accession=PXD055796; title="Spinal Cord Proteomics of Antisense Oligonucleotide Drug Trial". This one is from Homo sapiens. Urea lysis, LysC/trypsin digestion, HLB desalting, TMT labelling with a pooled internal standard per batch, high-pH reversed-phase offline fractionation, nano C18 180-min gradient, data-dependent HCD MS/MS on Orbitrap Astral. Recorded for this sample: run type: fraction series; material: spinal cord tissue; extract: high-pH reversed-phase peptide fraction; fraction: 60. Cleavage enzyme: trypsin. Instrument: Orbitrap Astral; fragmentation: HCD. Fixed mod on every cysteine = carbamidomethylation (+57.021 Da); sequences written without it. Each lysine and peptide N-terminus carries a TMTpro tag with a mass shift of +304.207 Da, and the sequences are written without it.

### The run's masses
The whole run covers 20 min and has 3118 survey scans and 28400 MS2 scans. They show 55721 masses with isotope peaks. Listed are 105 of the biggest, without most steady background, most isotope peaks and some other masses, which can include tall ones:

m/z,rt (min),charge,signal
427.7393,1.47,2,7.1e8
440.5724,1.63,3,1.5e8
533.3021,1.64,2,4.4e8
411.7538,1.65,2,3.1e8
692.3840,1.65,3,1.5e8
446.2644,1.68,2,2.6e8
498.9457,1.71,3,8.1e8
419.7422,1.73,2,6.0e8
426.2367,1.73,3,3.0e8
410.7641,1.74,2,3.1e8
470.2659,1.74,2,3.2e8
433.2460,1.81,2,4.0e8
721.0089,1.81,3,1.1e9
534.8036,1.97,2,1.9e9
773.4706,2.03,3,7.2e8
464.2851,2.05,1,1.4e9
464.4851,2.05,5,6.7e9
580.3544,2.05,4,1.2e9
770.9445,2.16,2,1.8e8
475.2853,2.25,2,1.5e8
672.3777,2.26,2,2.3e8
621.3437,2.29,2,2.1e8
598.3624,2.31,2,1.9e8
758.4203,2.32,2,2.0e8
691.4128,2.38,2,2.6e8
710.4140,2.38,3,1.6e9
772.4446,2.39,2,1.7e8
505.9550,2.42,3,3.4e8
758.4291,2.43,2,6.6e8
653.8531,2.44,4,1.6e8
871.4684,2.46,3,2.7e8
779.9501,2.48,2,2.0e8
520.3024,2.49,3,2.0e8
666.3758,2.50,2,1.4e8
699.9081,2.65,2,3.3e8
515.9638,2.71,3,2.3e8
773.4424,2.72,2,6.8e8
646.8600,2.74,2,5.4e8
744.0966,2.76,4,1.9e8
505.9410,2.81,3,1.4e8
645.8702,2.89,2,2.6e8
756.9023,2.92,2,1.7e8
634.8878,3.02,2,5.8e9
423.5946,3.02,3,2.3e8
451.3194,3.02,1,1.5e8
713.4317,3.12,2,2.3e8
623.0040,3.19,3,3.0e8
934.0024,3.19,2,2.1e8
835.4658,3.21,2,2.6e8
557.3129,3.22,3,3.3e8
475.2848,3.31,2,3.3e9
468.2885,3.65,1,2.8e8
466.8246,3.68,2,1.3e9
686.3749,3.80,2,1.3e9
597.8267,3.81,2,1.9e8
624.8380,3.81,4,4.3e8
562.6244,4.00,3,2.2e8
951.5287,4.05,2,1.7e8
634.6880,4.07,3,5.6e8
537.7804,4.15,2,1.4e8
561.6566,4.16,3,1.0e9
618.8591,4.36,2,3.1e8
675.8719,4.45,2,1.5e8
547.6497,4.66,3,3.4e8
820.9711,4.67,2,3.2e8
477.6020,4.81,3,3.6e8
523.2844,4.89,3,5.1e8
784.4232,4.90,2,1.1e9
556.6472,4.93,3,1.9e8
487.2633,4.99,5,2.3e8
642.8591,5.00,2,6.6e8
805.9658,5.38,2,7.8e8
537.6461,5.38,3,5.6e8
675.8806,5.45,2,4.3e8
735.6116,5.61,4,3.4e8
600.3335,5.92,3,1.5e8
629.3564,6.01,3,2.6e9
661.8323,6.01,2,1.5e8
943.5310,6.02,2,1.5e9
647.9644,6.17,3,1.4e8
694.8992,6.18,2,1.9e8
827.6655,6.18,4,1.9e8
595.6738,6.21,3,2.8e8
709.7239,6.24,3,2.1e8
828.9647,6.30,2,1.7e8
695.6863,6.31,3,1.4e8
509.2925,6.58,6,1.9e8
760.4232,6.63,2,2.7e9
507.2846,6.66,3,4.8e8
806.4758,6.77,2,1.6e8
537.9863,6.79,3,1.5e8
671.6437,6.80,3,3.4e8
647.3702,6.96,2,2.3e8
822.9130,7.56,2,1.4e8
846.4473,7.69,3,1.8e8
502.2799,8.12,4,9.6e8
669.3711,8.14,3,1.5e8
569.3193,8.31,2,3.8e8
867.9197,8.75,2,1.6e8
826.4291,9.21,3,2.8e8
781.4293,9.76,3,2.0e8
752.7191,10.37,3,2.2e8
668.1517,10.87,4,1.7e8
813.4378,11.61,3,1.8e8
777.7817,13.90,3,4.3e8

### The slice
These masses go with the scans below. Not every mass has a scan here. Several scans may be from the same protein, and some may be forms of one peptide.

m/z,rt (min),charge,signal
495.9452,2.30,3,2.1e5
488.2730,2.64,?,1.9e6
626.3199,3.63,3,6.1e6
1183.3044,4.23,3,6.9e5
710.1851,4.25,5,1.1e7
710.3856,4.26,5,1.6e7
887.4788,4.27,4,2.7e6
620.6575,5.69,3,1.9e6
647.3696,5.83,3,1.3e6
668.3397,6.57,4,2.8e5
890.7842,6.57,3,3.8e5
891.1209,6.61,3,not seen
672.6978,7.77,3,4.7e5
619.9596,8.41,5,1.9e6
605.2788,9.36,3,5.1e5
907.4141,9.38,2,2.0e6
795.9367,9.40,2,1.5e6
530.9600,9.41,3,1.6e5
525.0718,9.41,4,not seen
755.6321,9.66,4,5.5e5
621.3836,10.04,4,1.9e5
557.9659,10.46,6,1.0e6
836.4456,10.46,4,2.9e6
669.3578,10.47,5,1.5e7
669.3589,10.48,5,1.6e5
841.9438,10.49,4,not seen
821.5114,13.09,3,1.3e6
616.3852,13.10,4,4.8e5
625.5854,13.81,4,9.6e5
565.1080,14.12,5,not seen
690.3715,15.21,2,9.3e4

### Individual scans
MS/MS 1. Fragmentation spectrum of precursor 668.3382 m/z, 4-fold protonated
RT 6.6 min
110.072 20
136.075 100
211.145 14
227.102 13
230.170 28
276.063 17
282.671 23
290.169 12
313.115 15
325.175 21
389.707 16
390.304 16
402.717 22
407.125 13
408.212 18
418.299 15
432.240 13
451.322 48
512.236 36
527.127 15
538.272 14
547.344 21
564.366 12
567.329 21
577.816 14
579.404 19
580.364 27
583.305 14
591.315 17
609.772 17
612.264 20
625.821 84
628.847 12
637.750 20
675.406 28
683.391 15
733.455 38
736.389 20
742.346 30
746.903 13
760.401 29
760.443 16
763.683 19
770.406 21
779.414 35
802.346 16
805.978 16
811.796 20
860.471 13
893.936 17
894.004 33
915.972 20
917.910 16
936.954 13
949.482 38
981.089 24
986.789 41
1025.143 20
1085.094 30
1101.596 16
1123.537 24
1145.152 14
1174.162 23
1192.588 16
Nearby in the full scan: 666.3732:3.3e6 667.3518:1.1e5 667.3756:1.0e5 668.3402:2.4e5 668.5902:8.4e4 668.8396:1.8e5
Suggested sequence: IEQCDYPPLPGEHYSEK, probability 0.90
Source protein: Serine/threonine-protein kinase Nek6 (NEK6, Q9HC98)
Fragment annotation:
- Imm-H, 110.072
- Imm-Y, 136.075
- a1, 390.304
- b1, 418.299
- y1, 451.322
- b2, 547.344
- y2, 580.364
- int. PPLPGE, 591.315
- y8^2, 625.821
- b3, 675.406
- y11-18^2, 770.406
- y11^2, 779.414

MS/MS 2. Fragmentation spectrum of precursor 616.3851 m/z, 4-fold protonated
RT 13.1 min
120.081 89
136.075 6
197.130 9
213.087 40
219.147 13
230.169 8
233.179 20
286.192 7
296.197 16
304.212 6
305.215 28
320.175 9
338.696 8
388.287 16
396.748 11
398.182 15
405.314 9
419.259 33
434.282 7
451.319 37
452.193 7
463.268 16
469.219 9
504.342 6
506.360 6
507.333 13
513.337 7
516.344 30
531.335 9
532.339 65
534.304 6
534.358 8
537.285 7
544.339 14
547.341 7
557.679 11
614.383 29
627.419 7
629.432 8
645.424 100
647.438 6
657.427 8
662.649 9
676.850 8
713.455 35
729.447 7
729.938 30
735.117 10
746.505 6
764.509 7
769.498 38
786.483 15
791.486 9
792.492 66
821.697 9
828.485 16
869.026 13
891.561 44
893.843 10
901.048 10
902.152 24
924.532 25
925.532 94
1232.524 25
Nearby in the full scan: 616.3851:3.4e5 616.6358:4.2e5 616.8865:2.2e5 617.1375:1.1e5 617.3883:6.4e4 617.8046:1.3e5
Suggested sequence: NILFVITKPDVYK, probability 0.99
Source protein: Nascent polypeptide-associated complex subunit alpha (NACA, Q13765) (or a close relative)
Fragment annotation:
- Imm-F, 120.081
- Imm-Y, 136.075
- int. PD, 213.087
- whole tag, 305.215
- b1, 419.259
- y1, 451.319
- y5^2, 463.268
- a2, 504.342
- int. TK-28, 506.360
- int. TK-18, 516.344
- b2, 532.339
- int. TK, 534.358
- y9^3, 557.679
- y2, 614.383
- b3-18, 627.419
- int. ITK-18, 629.432
- b3, 645.424
- int. ITK, 647.438
- y3, 713.455
- y7^2, 729.938
- int. VITK, 746.505
- b8^2, 769.498
- y8^2, 786.483
- b4, 792.492
- y4, 828.485
- b5, 891.561
- y10-17^2, 901.048
- y5, 925.532

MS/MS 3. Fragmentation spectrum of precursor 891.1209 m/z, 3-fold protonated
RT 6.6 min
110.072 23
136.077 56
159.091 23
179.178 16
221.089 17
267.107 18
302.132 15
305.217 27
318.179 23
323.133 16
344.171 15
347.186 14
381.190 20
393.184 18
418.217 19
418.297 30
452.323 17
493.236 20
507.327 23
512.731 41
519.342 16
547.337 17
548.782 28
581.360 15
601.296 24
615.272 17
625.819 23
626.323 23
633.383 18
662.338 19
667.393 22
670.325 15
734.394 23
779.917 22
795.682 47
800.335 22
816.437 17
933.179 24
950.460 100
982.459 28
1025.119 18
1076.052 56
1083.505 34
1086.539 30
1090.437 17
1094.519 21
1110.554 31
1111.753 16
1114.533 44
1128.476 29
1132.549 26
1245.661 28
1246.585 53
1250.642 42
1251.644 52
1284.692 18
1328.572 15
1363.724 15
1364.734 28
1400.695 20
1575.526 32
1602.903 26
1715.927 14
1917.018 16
Suggested sequence: IEQCDYPPLPGEHYSEK at M+1, probability 0.55
Source protein: Serine/threonine-protein kinase Nek6 (NEK6, Q9HC98), if the peptide is right
Fragment annotation:
- Imm-H, 110.072
- Imm-Y, 136.077
- b1, 418.297
- a2, 519.342
- b2, 547.337
- y6^2, 548.782
- y8^2, 625.819
- y8^2+i, 626.323
- y3, 667.393
- b5, 950.460
- y8, 1250.642
- y8+i, 1251.644
- y9, 1363.724
- y9+i, 1364.734

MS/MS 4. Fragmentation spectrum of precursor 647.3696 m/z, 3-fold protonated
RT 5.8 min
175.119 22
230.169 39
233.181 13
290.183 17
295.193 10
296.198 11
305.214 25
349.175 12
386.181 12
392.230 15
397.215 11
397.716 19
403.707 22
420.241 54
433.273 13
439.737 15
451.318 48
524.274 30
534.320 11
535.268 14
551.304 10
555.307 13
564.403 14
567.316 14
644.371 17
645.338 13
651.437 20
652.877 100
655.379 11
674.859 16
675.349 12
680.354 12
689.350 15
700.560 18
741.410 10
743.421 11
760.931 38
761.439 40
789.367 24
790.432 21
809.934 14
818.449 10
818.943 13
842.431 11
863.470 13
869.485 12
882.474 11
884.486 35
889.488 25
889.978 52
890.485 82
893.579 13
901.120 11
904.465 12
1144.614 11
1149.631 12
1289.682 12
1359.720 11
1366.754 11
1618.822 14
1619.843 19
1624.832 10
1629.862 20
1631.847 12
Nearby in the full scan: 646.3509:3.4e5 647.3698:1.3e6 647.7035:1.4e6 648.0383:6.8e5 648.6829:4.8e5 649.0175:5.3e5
Suggested sequence: DDRDLQIESLK, probability 0.99
Source protein: Huntingtin-interacting protein 1-related protein (HIP1R, O75146)
Fragment annotation:
- whole tag, 305.214
- b4^2, 403.707
- b1, 420.241
- y1, 451.318
- b6^2, 524.274
- b2, 535.268
- y2, 564.403
- b8^2, 645.338
- y3, 651.437
- y10^2, 760.931
- y10^2+i, 761.439
- b4-17, 789.367
- y5, 893.579
- b8, 1289.682

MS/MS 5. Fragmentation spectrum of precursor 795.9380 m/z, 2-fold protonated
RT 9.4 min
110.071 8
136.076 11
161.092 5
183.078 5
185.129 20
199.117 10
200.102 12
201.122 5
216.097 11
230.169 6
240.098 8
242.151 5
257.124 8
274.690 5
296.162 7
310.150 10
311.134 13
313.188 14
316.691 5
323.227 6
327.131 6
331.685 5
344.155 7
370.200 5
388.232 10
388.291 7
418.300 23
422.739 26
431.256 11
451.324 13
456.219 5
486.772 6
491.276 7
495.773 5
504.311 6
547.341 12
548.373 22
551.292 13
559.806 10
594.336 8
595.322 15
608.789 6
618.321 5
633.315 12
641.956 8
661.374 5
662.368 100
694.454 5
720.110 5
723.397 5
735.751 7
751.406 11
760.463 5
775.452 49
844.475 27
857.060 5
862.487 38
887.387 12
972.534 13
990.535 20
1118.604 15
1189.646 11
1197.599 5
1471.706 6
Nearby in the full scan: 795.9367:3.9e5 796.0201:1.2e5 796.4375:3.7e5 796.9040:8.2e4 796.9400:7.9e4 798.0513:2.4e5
Suggested sequence: IEDLSQQAQLAA, probability 0.99
Source protein: Nascent polypeptide-associated complex subunit alpha (NACA, Q13765)
Fragment annotation:
- y2, 161.092
- int. LA, 185.129
- int. QA, 200.102
- int. LS, 201.122
- int. SQ, 216.097
- int. QL, 242.151
- int. QQ, 257.124
- int. AQL, 313.188
- int. SQQ, 344.155
- b1, 418.300
- int. QQAQ, 456.219
- b2, 547.341
- b3, 662.368
- b4, 775.452
- b5-18, 844.475
- b5, 862.487
- b6-18, 972.534
- b6, 990.535
- b7, 1118.604
- b8, 1189.646

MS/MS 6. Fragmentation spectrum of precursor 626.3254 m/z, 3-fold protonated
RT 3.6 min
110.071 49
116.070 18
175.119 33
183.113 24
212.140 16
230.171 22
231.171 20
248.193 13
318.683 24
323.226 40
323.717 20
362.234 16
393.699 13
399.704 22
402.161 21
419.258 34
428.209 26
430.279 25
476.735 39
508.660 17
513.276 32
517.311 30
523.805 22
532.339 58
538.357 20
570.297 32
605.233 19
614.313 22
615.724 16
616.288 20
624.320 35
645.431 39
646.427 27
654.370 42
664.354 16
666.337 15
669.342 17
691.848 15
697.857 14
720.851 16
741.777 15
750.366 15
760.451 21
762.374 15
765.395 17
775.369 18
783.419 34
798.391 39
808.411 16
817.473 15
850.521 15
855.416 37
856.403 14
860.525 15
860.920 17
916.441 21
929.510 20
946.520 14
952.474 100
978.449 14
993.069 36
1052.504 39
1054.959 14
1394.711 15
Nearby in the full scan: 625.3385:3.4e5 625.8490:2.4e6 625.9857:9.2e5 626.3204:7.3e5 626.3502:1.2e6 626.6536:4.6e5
Suggested sequence: NLLDGEM[Oxidation]EHSAALR at M+1, probability 0.99
Source protein: Sorting nexin-29 (SNX29, Q8TEQ0)
Fragment annotation:
- Imm-H, 110.071
- y1, 175.119
- y6-18^2, 318.683
- b1, 419.258
- y4, 430.279
- y5, 517.311
- b2, 532.339
- b3, 645.431
- y6, 654.370
- y13-17^2, 720.851
- b11-18^2, 750.366
- b4, 760.451
- y7-18, 765.395
- y7, 783.419
- b5, 817.473
- b6, 946.520

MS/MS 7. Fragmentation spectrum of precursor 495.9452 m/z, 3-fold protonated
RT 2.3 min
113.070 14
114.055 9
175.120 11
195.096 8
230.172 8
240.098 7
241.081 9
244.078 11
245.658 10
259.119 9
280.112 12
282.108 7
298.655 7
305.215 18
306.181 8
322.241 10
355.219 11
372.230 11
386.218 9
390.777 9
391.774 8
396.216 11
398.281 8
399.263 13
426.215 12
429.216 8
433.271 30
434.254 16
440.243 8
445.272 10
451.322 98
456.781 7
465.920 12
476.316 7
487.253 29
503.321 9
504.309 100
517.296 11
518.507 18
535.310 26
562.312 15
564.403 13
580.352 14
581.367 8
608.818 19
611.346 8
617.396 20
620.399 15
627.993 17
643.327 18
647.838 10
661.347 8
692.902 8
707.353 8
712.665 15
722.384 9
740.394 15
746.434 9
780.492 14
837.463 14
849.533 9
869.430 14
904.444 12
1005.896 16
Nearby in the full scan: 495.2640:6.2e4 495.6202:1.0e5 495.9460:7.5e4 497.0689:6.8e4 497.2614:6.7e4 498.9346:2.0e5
Suggested sequence: QAIEECK, probability 0.85
Source protein: Differentially expressed in FDCP 8 homolog (DEF8, Q6ZN54)
Fragment annotation:
- whole tag, 305.215
- y2^2, 306.181
- y4-18^2, 426.215
- b1, 433.271
- y1, 451.322
- a2, 476.316
- b2, 504.309
- y2, 611.346
- b3, 617.396
- y3-18, 722.384
- y3, 740.394
- b4, 746.434
- y4, 869.430

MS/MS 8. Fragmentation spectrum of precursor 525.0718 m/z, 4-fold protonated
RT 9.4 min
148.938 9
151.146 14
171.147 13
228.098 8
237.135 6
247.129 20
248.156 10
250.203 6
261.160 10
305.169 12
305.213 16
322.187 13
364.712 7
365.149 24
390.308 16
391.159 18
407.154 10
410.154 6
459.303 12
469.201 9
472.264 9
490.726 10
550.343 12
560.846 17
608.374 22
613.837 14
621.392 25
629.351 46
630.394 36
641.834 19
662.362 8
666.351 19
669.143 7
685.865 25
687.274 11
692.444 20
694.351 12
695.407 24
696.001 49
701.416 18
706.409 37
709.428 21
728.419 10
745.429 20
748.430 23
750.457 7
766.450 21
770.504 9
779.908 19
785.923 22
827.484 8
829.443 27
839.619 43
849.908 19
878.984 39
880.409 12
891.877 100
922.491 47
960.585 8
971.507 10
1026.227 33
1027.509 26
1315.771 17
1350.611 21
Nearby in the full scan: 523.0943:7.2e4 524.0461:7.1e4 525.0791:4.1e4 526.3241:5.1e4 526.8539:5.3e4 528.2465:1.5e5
Suggested sequence: VFGASAKVVHFLGR at M+1, probability 0.99
Source protein: Glycogenin-1 (GYG1, P46976)
Fragment annotation:
- whole tag, 305.213
- y6^2, 364.712
- b3, 608.374
- y5, 629.351
- y8^2, 630.394
- y10^2, 709.428
- y6, 728.419
- b5-18, 748.430
- b5, 766.450
- y7, 827.484

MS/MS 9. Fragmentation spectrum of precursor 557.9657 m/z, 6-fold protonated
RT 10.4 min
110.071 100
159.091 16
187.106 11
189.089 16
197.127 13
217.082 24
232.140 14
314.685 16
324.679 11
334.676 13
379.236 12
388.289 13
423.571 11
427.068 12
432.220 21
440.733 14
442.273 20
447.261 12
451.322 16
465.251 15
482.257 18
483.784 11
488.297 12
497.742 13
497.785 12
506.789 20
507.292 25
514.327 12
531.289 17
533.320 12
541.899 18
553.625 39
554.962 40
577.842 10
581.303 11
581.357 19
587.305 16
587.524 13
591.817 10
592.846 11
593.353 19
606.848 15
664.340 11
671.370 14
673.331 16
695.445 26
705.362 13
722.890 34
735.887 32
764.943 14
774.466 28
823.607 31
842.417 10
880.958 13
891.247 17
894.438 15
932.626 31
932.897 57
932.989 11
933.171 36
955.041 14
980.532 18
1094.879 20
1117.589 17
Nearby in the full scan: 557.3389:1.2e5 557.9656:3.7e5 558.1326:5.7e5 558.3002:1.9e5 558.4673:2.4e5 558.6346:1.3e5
Suggested sequence: LQVEHTVTEEITDVDLVHAQIHVAEGR, probability 0.99
Source protein: Pyruvate carboxylase, mitochondrial (PC, P11498)
Fragment annotation:
- Imm-H, 110.071
- y2, 232.140
- y6^2, 334.676
- y4, 432.220
- b5-18^2, 447.261
- y13^3, 482.257
- b6-18^2, 497.785
- b6^2, 506.789
- b6^2+i, 507.292
- y5, 531.289
- y15^3, 553.625
- parent-18^6, 554.962
- y16^3, 587.305
- b8^2, 606.848
- b9^2, 671.370
- y13^2, 722.890
- b10^2, 735.887
- b4, 774.466
- y9, 980.532
- y10, 1117.589

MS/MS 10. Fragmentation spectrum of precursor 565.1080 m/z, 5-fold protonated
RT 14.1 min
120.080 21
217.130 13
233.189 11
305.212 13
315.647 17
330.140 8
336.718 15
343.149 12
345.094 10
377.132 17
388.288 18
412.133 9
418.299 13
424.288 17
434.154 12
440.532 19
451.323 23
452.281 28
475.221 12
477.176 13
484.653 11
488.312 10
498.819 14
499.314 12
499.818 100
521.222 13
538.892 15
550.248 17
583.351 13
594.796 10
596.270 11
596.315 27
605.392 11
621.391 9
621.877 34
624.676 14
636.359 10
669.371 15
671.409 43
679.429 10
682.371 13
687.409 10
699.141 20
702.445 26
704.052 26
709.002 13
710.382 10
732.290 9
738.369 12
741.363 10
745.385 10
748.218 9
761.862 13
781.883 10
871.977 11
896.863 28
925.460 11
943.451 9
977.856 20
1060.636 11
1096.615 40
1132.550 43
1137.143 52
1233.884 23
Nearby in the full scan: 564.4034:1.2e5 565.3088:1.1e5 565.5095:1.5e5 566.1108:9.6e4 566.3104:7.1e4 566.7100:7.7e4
Suggested sequence: no confident match

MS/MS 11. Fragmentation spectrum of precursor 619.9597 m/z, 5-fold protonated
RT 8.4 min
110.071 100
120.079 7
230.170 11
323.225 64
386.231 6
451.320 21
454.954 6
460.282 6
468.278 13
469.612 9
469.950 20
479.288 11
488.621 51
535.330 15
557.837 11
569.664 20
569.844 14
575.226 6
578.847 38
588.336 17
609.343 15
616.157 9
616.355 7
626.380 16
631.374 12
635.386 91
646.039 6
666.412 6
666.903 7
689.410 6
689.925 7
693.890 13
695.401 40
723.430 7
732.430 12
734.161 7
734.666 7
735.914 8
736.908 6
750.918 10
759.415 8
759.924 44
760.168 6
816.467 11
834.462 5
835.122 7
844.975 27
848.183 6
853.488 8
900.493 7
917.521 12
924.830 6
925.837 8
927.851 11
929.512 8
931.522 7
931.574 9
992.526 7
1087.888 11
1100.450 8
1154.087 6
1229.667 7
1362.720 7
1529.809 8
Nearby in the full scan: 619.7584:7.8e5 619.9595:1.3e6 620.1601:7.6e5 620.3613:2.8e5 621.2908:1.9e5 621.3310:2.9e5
Suggested sequence: unidentified

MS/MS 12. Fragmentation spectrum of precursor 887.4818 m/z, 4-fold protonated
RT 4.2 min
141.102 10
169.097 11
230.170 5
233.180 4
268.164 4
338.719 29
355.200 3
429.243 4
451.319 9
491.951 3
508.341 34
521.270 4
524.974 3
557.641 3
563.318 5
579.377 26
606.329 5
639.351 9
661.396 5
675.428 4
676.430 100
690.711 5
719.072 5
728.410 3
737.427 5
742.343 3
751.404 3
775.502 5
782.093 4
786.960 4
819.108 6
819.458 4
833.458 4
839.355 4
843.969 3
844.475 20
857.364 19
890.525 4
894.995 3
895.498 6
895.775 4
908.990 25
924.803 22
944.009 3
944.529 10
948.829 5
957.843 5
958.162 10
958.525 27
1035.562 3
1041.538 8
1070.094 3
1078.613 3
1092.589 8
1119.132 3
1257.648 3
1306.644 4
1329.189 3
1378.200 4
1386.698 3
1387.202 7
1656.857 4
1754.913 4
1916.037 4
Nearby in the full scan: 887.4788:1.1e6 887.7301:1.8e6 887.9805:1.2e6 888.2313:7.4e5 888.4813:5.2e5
Suggested sequence: RAEHQDKVDEVPGLSGQSDDVPAGK, probability 0.99
Source protein: Isoform 2 of Breast carcinoma-amplified sequence 1 (BCAS1, O75363-2) (or a close relative)
Fragment annotation:
- int. PA-28, 141.102
- int. PA, 169.097
- int. PGL, 268.164
- y4^2, 338.719
- int. PGLS, 355.200
- y1, 451.319
- b7^3, 491.951
- y2, 508.341
- b6^2, 521.270
- b8^3, 524.974
- b9^3, 563.318
- y3, 579.377
- b10^3, 606.329
- b11^3, 639.351
- b3, 661.396
- y4, 676.430
- b13^3, 690.711
- b14^3, 728.410
- b7^2, 737.427
- y5, 775.502
- b8^2, 786.960
- b17^3, 819.108
- b9^2, 844.475
- y6, 890.525
- b10^2, 908.990
- b20^3, 924.803
- b11^2, 958.525
- b13^2, 1035.562
- b6, 1041.538
- y8, 1092.589
- b19^2, 1329.189
- b20-17^2, 1378.200
- b20^2, 1386.698
- b20^2+i, 1387.202
- b11, 1916.037

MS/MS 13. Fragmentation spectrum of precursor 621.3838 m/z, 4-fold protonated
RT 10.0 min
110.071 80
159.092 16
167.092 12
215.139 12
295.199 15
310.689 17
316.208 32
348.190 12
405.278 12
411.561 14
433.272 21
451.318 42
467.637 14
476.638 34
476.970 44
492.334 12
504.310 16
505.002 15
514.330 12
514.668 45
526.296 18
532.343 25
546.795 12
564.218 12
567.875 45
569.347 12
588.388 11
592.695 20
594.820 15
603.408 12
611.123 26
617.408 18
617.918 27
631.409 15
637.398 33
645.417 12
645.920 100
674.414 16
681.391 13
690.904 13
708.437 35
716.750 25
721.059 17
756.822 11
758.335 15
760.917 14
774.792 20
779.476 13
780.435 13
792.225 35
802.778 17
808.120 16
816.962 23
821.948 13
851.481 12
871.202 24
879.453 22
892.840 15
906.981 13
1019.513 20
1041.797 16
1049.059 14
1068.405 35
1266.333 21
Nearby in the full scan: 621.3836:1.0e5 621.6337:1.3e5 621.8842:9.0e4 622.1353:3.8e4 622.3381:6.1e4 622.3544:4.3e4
Suggested sequence: GAVVAKVGHLYAAWK, probability 0.99
Source protein: Hyaluronan and proteoglycan link protein 2 (HAPLN2, Q9GZV7)
Fragment annotation:
- Imm-H, 110.071
- Imm-W, 159.092
- y2-17^2, 310.689
- int. LYA, 348.190
- a2, 405.278
- b2, 433.272
- y1, 451.318
- b9^3, 476.638
- b9^3+i, 476.970
- b10^3, 514.330
- b3, 532.343
- b6^2, 567.875
- b7^2, 617.408
- b4, 631.409
- y2, 637.398
- b8^2, 645.920
- y3, 708.437
- y4, 779.476

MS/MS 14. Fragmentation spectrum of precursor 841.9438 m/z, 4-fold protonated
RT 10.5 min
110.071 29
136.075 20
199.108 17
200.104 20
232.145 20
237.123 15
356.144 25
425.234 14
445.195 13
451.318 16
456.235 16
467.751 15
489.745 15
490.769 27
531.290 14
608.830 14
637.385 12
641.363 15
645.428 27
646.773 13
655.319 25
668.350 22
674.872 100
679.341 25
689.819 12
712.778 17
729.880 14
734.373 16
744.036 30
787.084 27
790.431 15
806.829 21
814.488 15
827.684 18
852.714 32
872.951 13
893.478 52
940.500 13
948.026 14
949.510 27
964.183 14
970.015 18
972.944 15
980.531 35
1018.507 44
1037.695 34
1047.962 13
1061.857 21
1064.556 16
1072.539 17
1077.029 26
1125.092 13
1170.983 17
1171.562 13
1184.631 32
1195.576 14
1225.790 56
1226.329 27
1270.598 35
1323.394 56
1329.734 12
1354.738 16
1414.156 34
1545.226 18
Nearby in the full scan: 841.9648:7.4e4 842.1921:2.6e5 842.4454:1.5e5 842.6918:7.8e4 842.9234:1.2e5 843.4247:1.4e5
Suggested sequence: LQVEHTVTEEITDVDLVHAQIHVAEGR, carrying a sodium ion in place of a proton (+21.982 Da) at an undetermined site, probability 0.35
Source protein: Pyruvate carboxylase, mitochondrial (PC, P11498), if the peptide is right
Fragment annotation:
- Imm-H, 110.071
- y2, 232.145
- y9^2, 490.769
- y5, 531.290
- y11^2, 608.830
- b3, 645.428
- y6, 668.350
- y9, 980.531
- b15^2, 1018.507
- y19^2, 1077.029
- y12, 1329.734

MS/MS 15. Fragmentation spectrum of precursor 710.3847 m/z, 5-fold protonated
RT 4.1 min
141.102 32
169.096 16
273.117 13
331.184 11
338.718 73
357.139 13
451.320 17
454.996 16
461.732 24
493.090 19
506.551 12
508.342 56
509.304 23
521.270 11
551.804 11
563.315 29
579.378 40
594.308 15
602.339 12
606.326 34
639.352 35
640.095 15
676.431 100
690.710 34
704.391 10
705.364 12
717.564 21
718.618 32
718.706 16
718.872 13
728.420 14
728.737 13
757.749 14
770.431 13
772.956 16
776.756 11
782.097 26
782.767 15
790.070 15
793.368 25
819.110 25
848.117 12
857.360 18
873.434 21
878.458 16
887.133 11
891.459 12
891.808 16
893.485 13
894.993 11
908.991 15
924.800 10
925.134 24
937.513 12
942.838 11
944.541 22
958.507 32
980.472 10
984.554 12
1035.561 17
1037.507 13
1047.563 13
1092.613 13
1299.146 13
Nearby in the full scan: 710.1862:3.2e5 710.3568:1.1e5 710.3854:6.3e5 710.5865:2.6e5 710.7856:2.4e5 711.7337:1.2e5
Suggested sequence: RAEHQDKVDEVPGLSGQSDDVPAGK at M+1, probability 0.98
Source protein: Isoform 2 of Breast carcinoma-amplified sequence 1 (BCAS1, O75363-2) (or a close relative)
Fragment annotation:
- int. PA-28, 141.102
- int. PA, 169.096
- int. SGQ, 273.117
- y4^2, 338.718
- y1, 451.320
- y2, 508.342
- b6^2, 521.270
- b9^3, 563.315
- y3, 579.378
- b10^3, 606.326
- b11^3, 639.352
- y4, 676.431
- b13^3, 690.710
- b17^3, 819.110
- b18^3, 848.117
- b10^2, 908.991
- b20^3, 924.800
- b20^3+i, 925.134
- b13^2, 1035.561

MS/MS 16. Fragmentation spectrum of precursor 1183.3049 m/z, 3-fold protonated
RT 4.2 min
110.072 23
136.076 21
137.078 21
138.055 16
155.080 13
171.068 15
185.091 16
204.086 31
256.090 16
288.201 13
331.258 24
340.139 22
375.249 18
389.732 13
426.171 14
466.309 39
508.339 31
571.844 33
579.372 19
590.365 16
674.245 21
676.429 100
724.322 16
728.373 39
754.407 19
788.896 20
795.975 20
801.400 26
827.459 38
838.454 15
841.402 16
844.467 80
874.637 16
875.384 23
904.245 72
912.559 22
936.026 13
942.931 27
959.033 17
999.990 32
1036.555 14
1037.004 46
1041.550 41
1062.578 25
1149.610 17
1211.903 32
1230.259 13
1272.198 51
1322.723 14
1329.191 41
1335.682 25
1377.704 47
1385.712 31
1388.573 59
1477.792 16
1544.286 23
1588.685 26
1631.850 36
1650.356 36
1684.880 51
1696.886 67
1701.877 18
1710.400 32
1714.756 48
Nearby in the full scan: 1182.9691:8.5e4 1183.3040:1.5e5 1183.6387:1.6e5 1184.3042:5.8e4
Suggested sequence: RAEHQDKVDEVPGLSGQSDDVPAGK at M+1, probability 0.90
Source protein: Isoform 2 of Breast carcinoma-amplified sequence 1 (BCAS1, O75363-2) (or a close relative)
Fragment annotation:
- Imm-H, 110.072
- y2, 508.339
- y3, 579.372
- y4, 676.429
- b9^2, 844.467
- b6, 1041.550
- b19^2, 1329.191
- b20-18^2, 1377.704
- y12, 1477.792
- y14, 1631.850

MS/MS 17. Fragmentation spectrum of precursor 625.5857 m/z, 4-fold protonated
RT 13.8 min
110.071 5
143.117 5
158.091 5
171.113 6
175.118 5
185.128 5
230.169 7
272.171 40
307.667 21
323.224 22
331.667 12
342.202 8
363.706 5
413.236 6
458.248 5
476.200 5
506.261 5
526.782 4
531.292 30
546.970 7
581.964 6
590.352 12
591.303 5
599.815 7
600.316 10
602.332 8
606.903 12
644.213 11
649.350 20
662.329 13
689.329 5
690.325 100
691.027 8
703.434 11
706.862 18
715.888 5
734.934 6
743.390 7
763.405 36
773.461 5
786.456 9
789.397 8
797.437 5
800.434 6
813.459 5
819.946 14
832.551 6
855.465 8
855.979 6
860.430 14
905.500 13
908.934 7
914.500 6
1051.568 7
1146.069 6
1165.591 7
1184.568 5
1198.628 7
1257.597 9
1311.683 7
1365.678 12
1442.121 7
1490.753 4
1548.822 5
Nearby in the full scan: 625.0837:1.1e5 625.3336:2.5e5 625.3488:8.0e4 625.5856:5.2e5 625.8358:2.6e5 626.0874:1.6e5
Suggested sequence: unidentified

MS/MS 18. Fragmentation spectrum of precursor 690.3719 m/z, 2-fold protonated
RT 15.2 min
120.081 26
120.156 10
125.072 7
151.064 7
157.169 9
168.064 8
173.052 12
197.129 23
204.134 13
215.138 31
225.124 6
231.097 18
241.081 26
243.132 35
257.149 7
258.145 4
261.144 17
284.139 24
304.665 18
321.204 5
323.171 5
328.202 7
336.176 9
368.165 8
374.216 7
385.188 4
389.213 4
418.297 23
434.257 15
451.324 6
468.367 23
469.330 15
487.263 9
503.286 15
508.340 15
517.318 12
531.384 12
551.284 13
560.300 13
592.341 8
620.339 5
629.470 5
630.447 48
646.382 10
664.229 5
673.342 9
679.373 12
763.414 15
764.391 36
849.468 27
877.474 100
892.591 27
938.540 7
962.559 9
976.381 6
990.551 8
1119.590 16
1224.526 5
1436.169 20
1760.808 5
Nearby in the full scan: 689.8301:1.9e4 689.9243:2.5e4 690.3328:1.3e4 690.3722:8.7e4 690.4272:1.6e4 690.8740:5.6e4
Suggested sequence: EWSGLLEEL, probability 0.99
Source protein: ATP-dependent 6-phosphofructokinase, platelet type (PFKP, Q01813)
Fragment annotation:
- y2-18, 243.132
- int. SGL, 258.145
- y2, 261.144
- b1, 434.257
- a2, 592.341
- b2, 620.339
- a3, 679.373
- b4, 764.391
- b5, 877.474
- a6, 962.559
- b6, 990.551
- b7, 1119.590

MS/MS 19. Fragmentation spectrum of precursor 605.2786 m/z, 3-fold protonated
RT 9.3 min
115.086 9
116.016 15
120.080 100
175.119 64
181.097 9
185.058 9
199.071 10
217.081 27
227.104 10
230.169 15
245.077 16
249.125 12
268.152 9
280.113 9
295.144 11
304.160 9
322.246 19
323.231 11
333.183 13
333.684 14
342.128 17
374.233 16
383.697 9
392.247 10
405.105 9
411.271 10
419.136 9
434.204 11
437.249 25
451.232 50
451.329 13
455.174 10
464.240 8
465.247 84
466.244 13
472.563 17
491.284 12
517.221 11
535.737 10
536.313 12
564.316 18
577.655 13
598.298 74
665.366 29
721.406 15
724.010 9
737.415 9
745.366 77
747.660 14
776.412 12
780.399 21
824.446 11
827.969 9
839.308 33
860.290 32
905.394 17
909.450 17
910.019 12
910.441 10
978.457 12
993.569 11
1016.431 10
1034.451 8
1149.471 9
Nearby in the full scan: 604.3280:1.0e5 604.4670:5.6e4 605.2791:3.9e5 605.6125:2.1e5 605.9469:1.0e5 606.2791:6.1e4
Suggested sequence: CVTDECFFFER, probability 0.99
Source protein: Fibroblast growth factor 2 (FGF2, P09038)
Fragment annotation:
- Imm-F, 120.080
- y1, 175.119
- int. TD-18, 199.071
- int. TD, 217.081
- int. DE, 245.077
- int. FF, 295.144
- y2, 304.160
- y3-17, 434.204
- a1, 437.249
- y3, 451.232
- int. CFF, 455.174
- b1, 465.247
- a2, 536.313
- b2, 564.316
- y4, 598.298
- b3, 665.366
- y5, 745.366
- b4, 780.399
- y6, 905.394
- y7-18, 1016.431
- y7, 1034.451
- y8, 1149.471

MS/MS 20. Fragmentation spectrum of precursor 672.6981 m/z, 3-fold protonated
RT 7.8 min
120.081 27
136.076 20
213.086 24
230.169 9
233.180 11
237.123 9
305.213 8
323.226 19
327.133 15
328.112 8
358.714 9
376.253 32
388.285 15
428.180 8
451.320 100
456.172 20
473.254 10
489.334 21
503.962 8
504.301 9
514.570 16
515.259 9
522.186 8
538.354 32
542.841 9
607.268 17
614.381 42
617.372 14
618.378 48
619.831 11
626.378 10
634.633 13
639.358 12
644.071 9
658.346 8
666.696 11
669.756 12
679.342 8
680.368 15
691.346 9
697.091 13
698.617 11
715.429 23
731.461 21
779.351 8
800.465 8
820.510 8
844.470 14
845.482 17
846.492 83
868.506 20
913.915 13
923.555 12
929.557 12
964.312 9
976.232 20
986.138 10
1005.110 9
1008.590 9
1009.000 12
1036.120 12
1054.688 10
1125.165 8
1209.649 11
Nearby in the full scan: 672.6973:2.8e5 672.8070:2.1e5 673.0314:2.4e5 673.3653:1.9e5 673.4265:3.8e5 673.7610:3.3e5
Suggested sequence: ALELDPDNETYK, probability 0.99
Source protein: Small glutamine-rich tetratricopeptide repeat-containing protein alpha (SGTA, O43765)
Fragment annotation:
- Imm-Y, 136.076
- whole tag, 305.213
- int. DPD, 328.112
- b1, 376.253
- y1, 451.320
- int. PDNE, 456.172
- b2, 489.334
- y2, 614.381
- b3, 618.378
- parent-18^3, 666.696
- y9-17^2, 691.346
- y3, 715.429
- b4, 731.461
- y4, 844.470
- b5, 846.492

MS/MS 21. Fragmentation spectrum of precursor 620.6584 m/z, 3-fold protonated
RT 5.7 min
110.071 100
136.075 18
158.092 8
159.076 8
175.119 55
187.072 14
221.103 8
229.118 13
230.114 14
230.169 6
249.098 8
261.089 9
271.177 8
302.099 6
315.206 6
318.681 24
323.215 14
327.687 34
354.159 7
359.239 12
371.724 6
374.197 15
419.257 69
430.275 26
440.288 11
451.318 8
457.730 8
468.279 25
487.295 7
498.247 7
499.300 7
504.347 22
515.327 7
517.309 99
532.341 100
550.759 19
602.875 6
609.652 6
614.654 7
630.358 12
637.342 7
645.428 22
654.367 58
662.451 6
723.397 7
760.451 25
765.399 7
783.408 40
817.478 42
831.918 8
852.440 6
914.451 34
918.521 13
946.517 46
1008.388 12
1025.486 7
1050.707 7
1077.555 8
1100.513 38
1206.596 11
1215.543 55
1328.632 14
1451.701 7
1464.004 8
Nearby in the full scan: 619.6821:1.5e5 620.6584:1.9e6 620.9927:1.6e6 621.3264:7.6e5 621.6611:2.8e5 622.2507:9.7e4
Suggested sequence: NLLDGEMEHSAALR, probability 0.99
Source protein: Sorting nexin-29 (SNX29, Q8TEQ0)
Fragment annotation:
- Imm-H, 110.071
- y1-17, 158.092
- int. SA, 159.076
- y1, 175.119
- int. GE, 187.072
- int. LD, 229.118
- int. SAA, 230.114
- int. EM, 261.089
- y2-17, 271.177
- int. DGE, 302.099
- y6-18^2, 318.681
- y6^2, 327.687
- y3, 359.239
- b1, 419.257
- y4, 430.275
- y8^2, 457.730
- y5-18, 499.300
- a2, 504.347
- y5, 517.309
- b2, 532.341
- y10^2, 550.759
- parent-18^3, 614.654
- y6-17, 637.342
- b3, 645.428
- y6, 654.367
- b4, 760.451
- y7-18, 765.399
- y7, 783.408
- b5, 817.478
- y8, 914.451
- a6, 918.521
- b6, 946.517
- y9-18, 1025.486
- b7, 1077.555
- y10, 1100.513
- b8, 1206.596
- y11, 1215.543
- y12, 1328.632

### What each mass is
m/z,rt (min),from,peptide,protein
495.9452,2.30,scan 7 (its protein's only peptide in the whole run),QAIEECK,DEF8 (rests on one peptide)
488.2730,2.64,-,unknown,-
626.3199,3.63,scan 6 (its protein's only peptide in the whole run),NLLDGEM[Oxidation]EHSAALR at M+1,SNX29 (rests on one peptide)
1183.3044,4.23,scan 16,RAEHQDKVDEVPGLSGQSDDVPAGK at M+1,BCAS1 (or a close relative)
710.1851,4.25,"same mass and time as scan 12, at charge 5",RAEHQDKVDEVPGLSGQSDDVPAGK,BCAS1 (or a close relative)
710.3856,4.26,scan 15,RAEHQDKVDEVPGLSGQSDDVPAGK at M+1,BCAS1 (or a close relative)
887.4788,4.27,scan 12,RAEHQDKVDEVPGLSGQSDDVPAGK,BCAS1 (or a close relative)
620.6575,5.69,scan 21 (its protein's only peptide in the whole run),NLLDGEMEHSAALR,SNX29 (rests on one peptide)
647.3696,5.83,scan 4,DDRDLQIESLK,HIP1R
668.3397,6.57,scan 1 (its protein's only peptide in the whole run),IEQCDYPPLPGEHYSEK,NEK6 (rests on one peptide)
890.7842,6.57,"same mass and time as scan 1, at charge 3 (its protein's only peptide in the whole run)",IEQCDYPPLPGEHYSEK,NEK6 (rests on one peptide)
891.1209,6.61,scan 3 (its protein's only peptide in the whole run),IEQCDYPPLPGEHYSEK at M+1 (uncertain),"NEK6, if the peptide is right (rests on one peptide)"
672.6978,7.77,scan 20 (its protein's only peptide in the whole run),ALELDPDNETYK,SGTA (rests on one peptide)
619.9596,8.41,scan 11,unknown,-
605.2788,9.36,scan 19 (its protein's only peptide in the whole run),CVTDECFFFER,FGF2 (rests on one peptide)
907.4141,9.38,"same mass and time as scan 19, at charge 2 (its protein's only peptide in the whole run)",CVTDECFFFER,FGF2 (rests on one peptide)
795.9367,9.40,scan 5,IEDLSQQAQLAA,NACA
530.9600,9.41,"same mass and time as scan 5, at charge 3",IEDLSQQAQLAA,NACA
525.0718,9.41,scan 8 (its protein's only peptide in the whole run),VFGASAKVVHFLGR at M+1,GYG1 (rests on one peptide)
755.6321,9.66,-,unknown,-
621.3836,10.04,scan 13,GAVVAKVGHLYAAWK,HAPLN2
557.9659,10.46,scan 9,LQVEHTVTEEITDVDLVHAQIHVAEGR,PC
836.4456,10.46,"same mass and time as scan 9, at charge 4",LQVEHTVTEEITDVDLVHAQIHVAEGR,PC
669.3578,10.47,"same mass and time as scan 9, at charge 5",LQVEHTVTEEITDVDLVHAQIHVAEGR,PC
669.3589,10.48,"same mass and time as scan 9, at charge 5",LQVEHTVTEEITDVDLVHAQIHVAEGR,PC
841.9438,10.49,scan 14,LQVEHTVTEEITDVDLVHAQIHVAEGR + a sodium ion in place of a proton (+21.982 Da) (site open) (only a guess),"PC, if the peptide is right"
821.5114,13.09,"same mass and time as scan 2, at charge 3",NILFVITKPDVYK,NACA (or a close relative)
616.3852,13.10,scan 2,NILFVITKPDVYK,NACA (or a close relative)
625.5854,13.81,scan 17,unknown,-
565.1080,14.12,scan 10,unknown,-
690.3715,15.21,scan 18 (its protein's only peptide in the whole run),EWSGLLEEL,PFKP (rests on one peptide)

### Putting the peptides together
- Scans 2 and 5: 2 peptides of Nascent polypeptide-associated complex subunit alpha (NACA, Q13765). These scans cover residues 101-113 and 128-139 of its 215 residues. 1 of the peptides could also come from a close relative.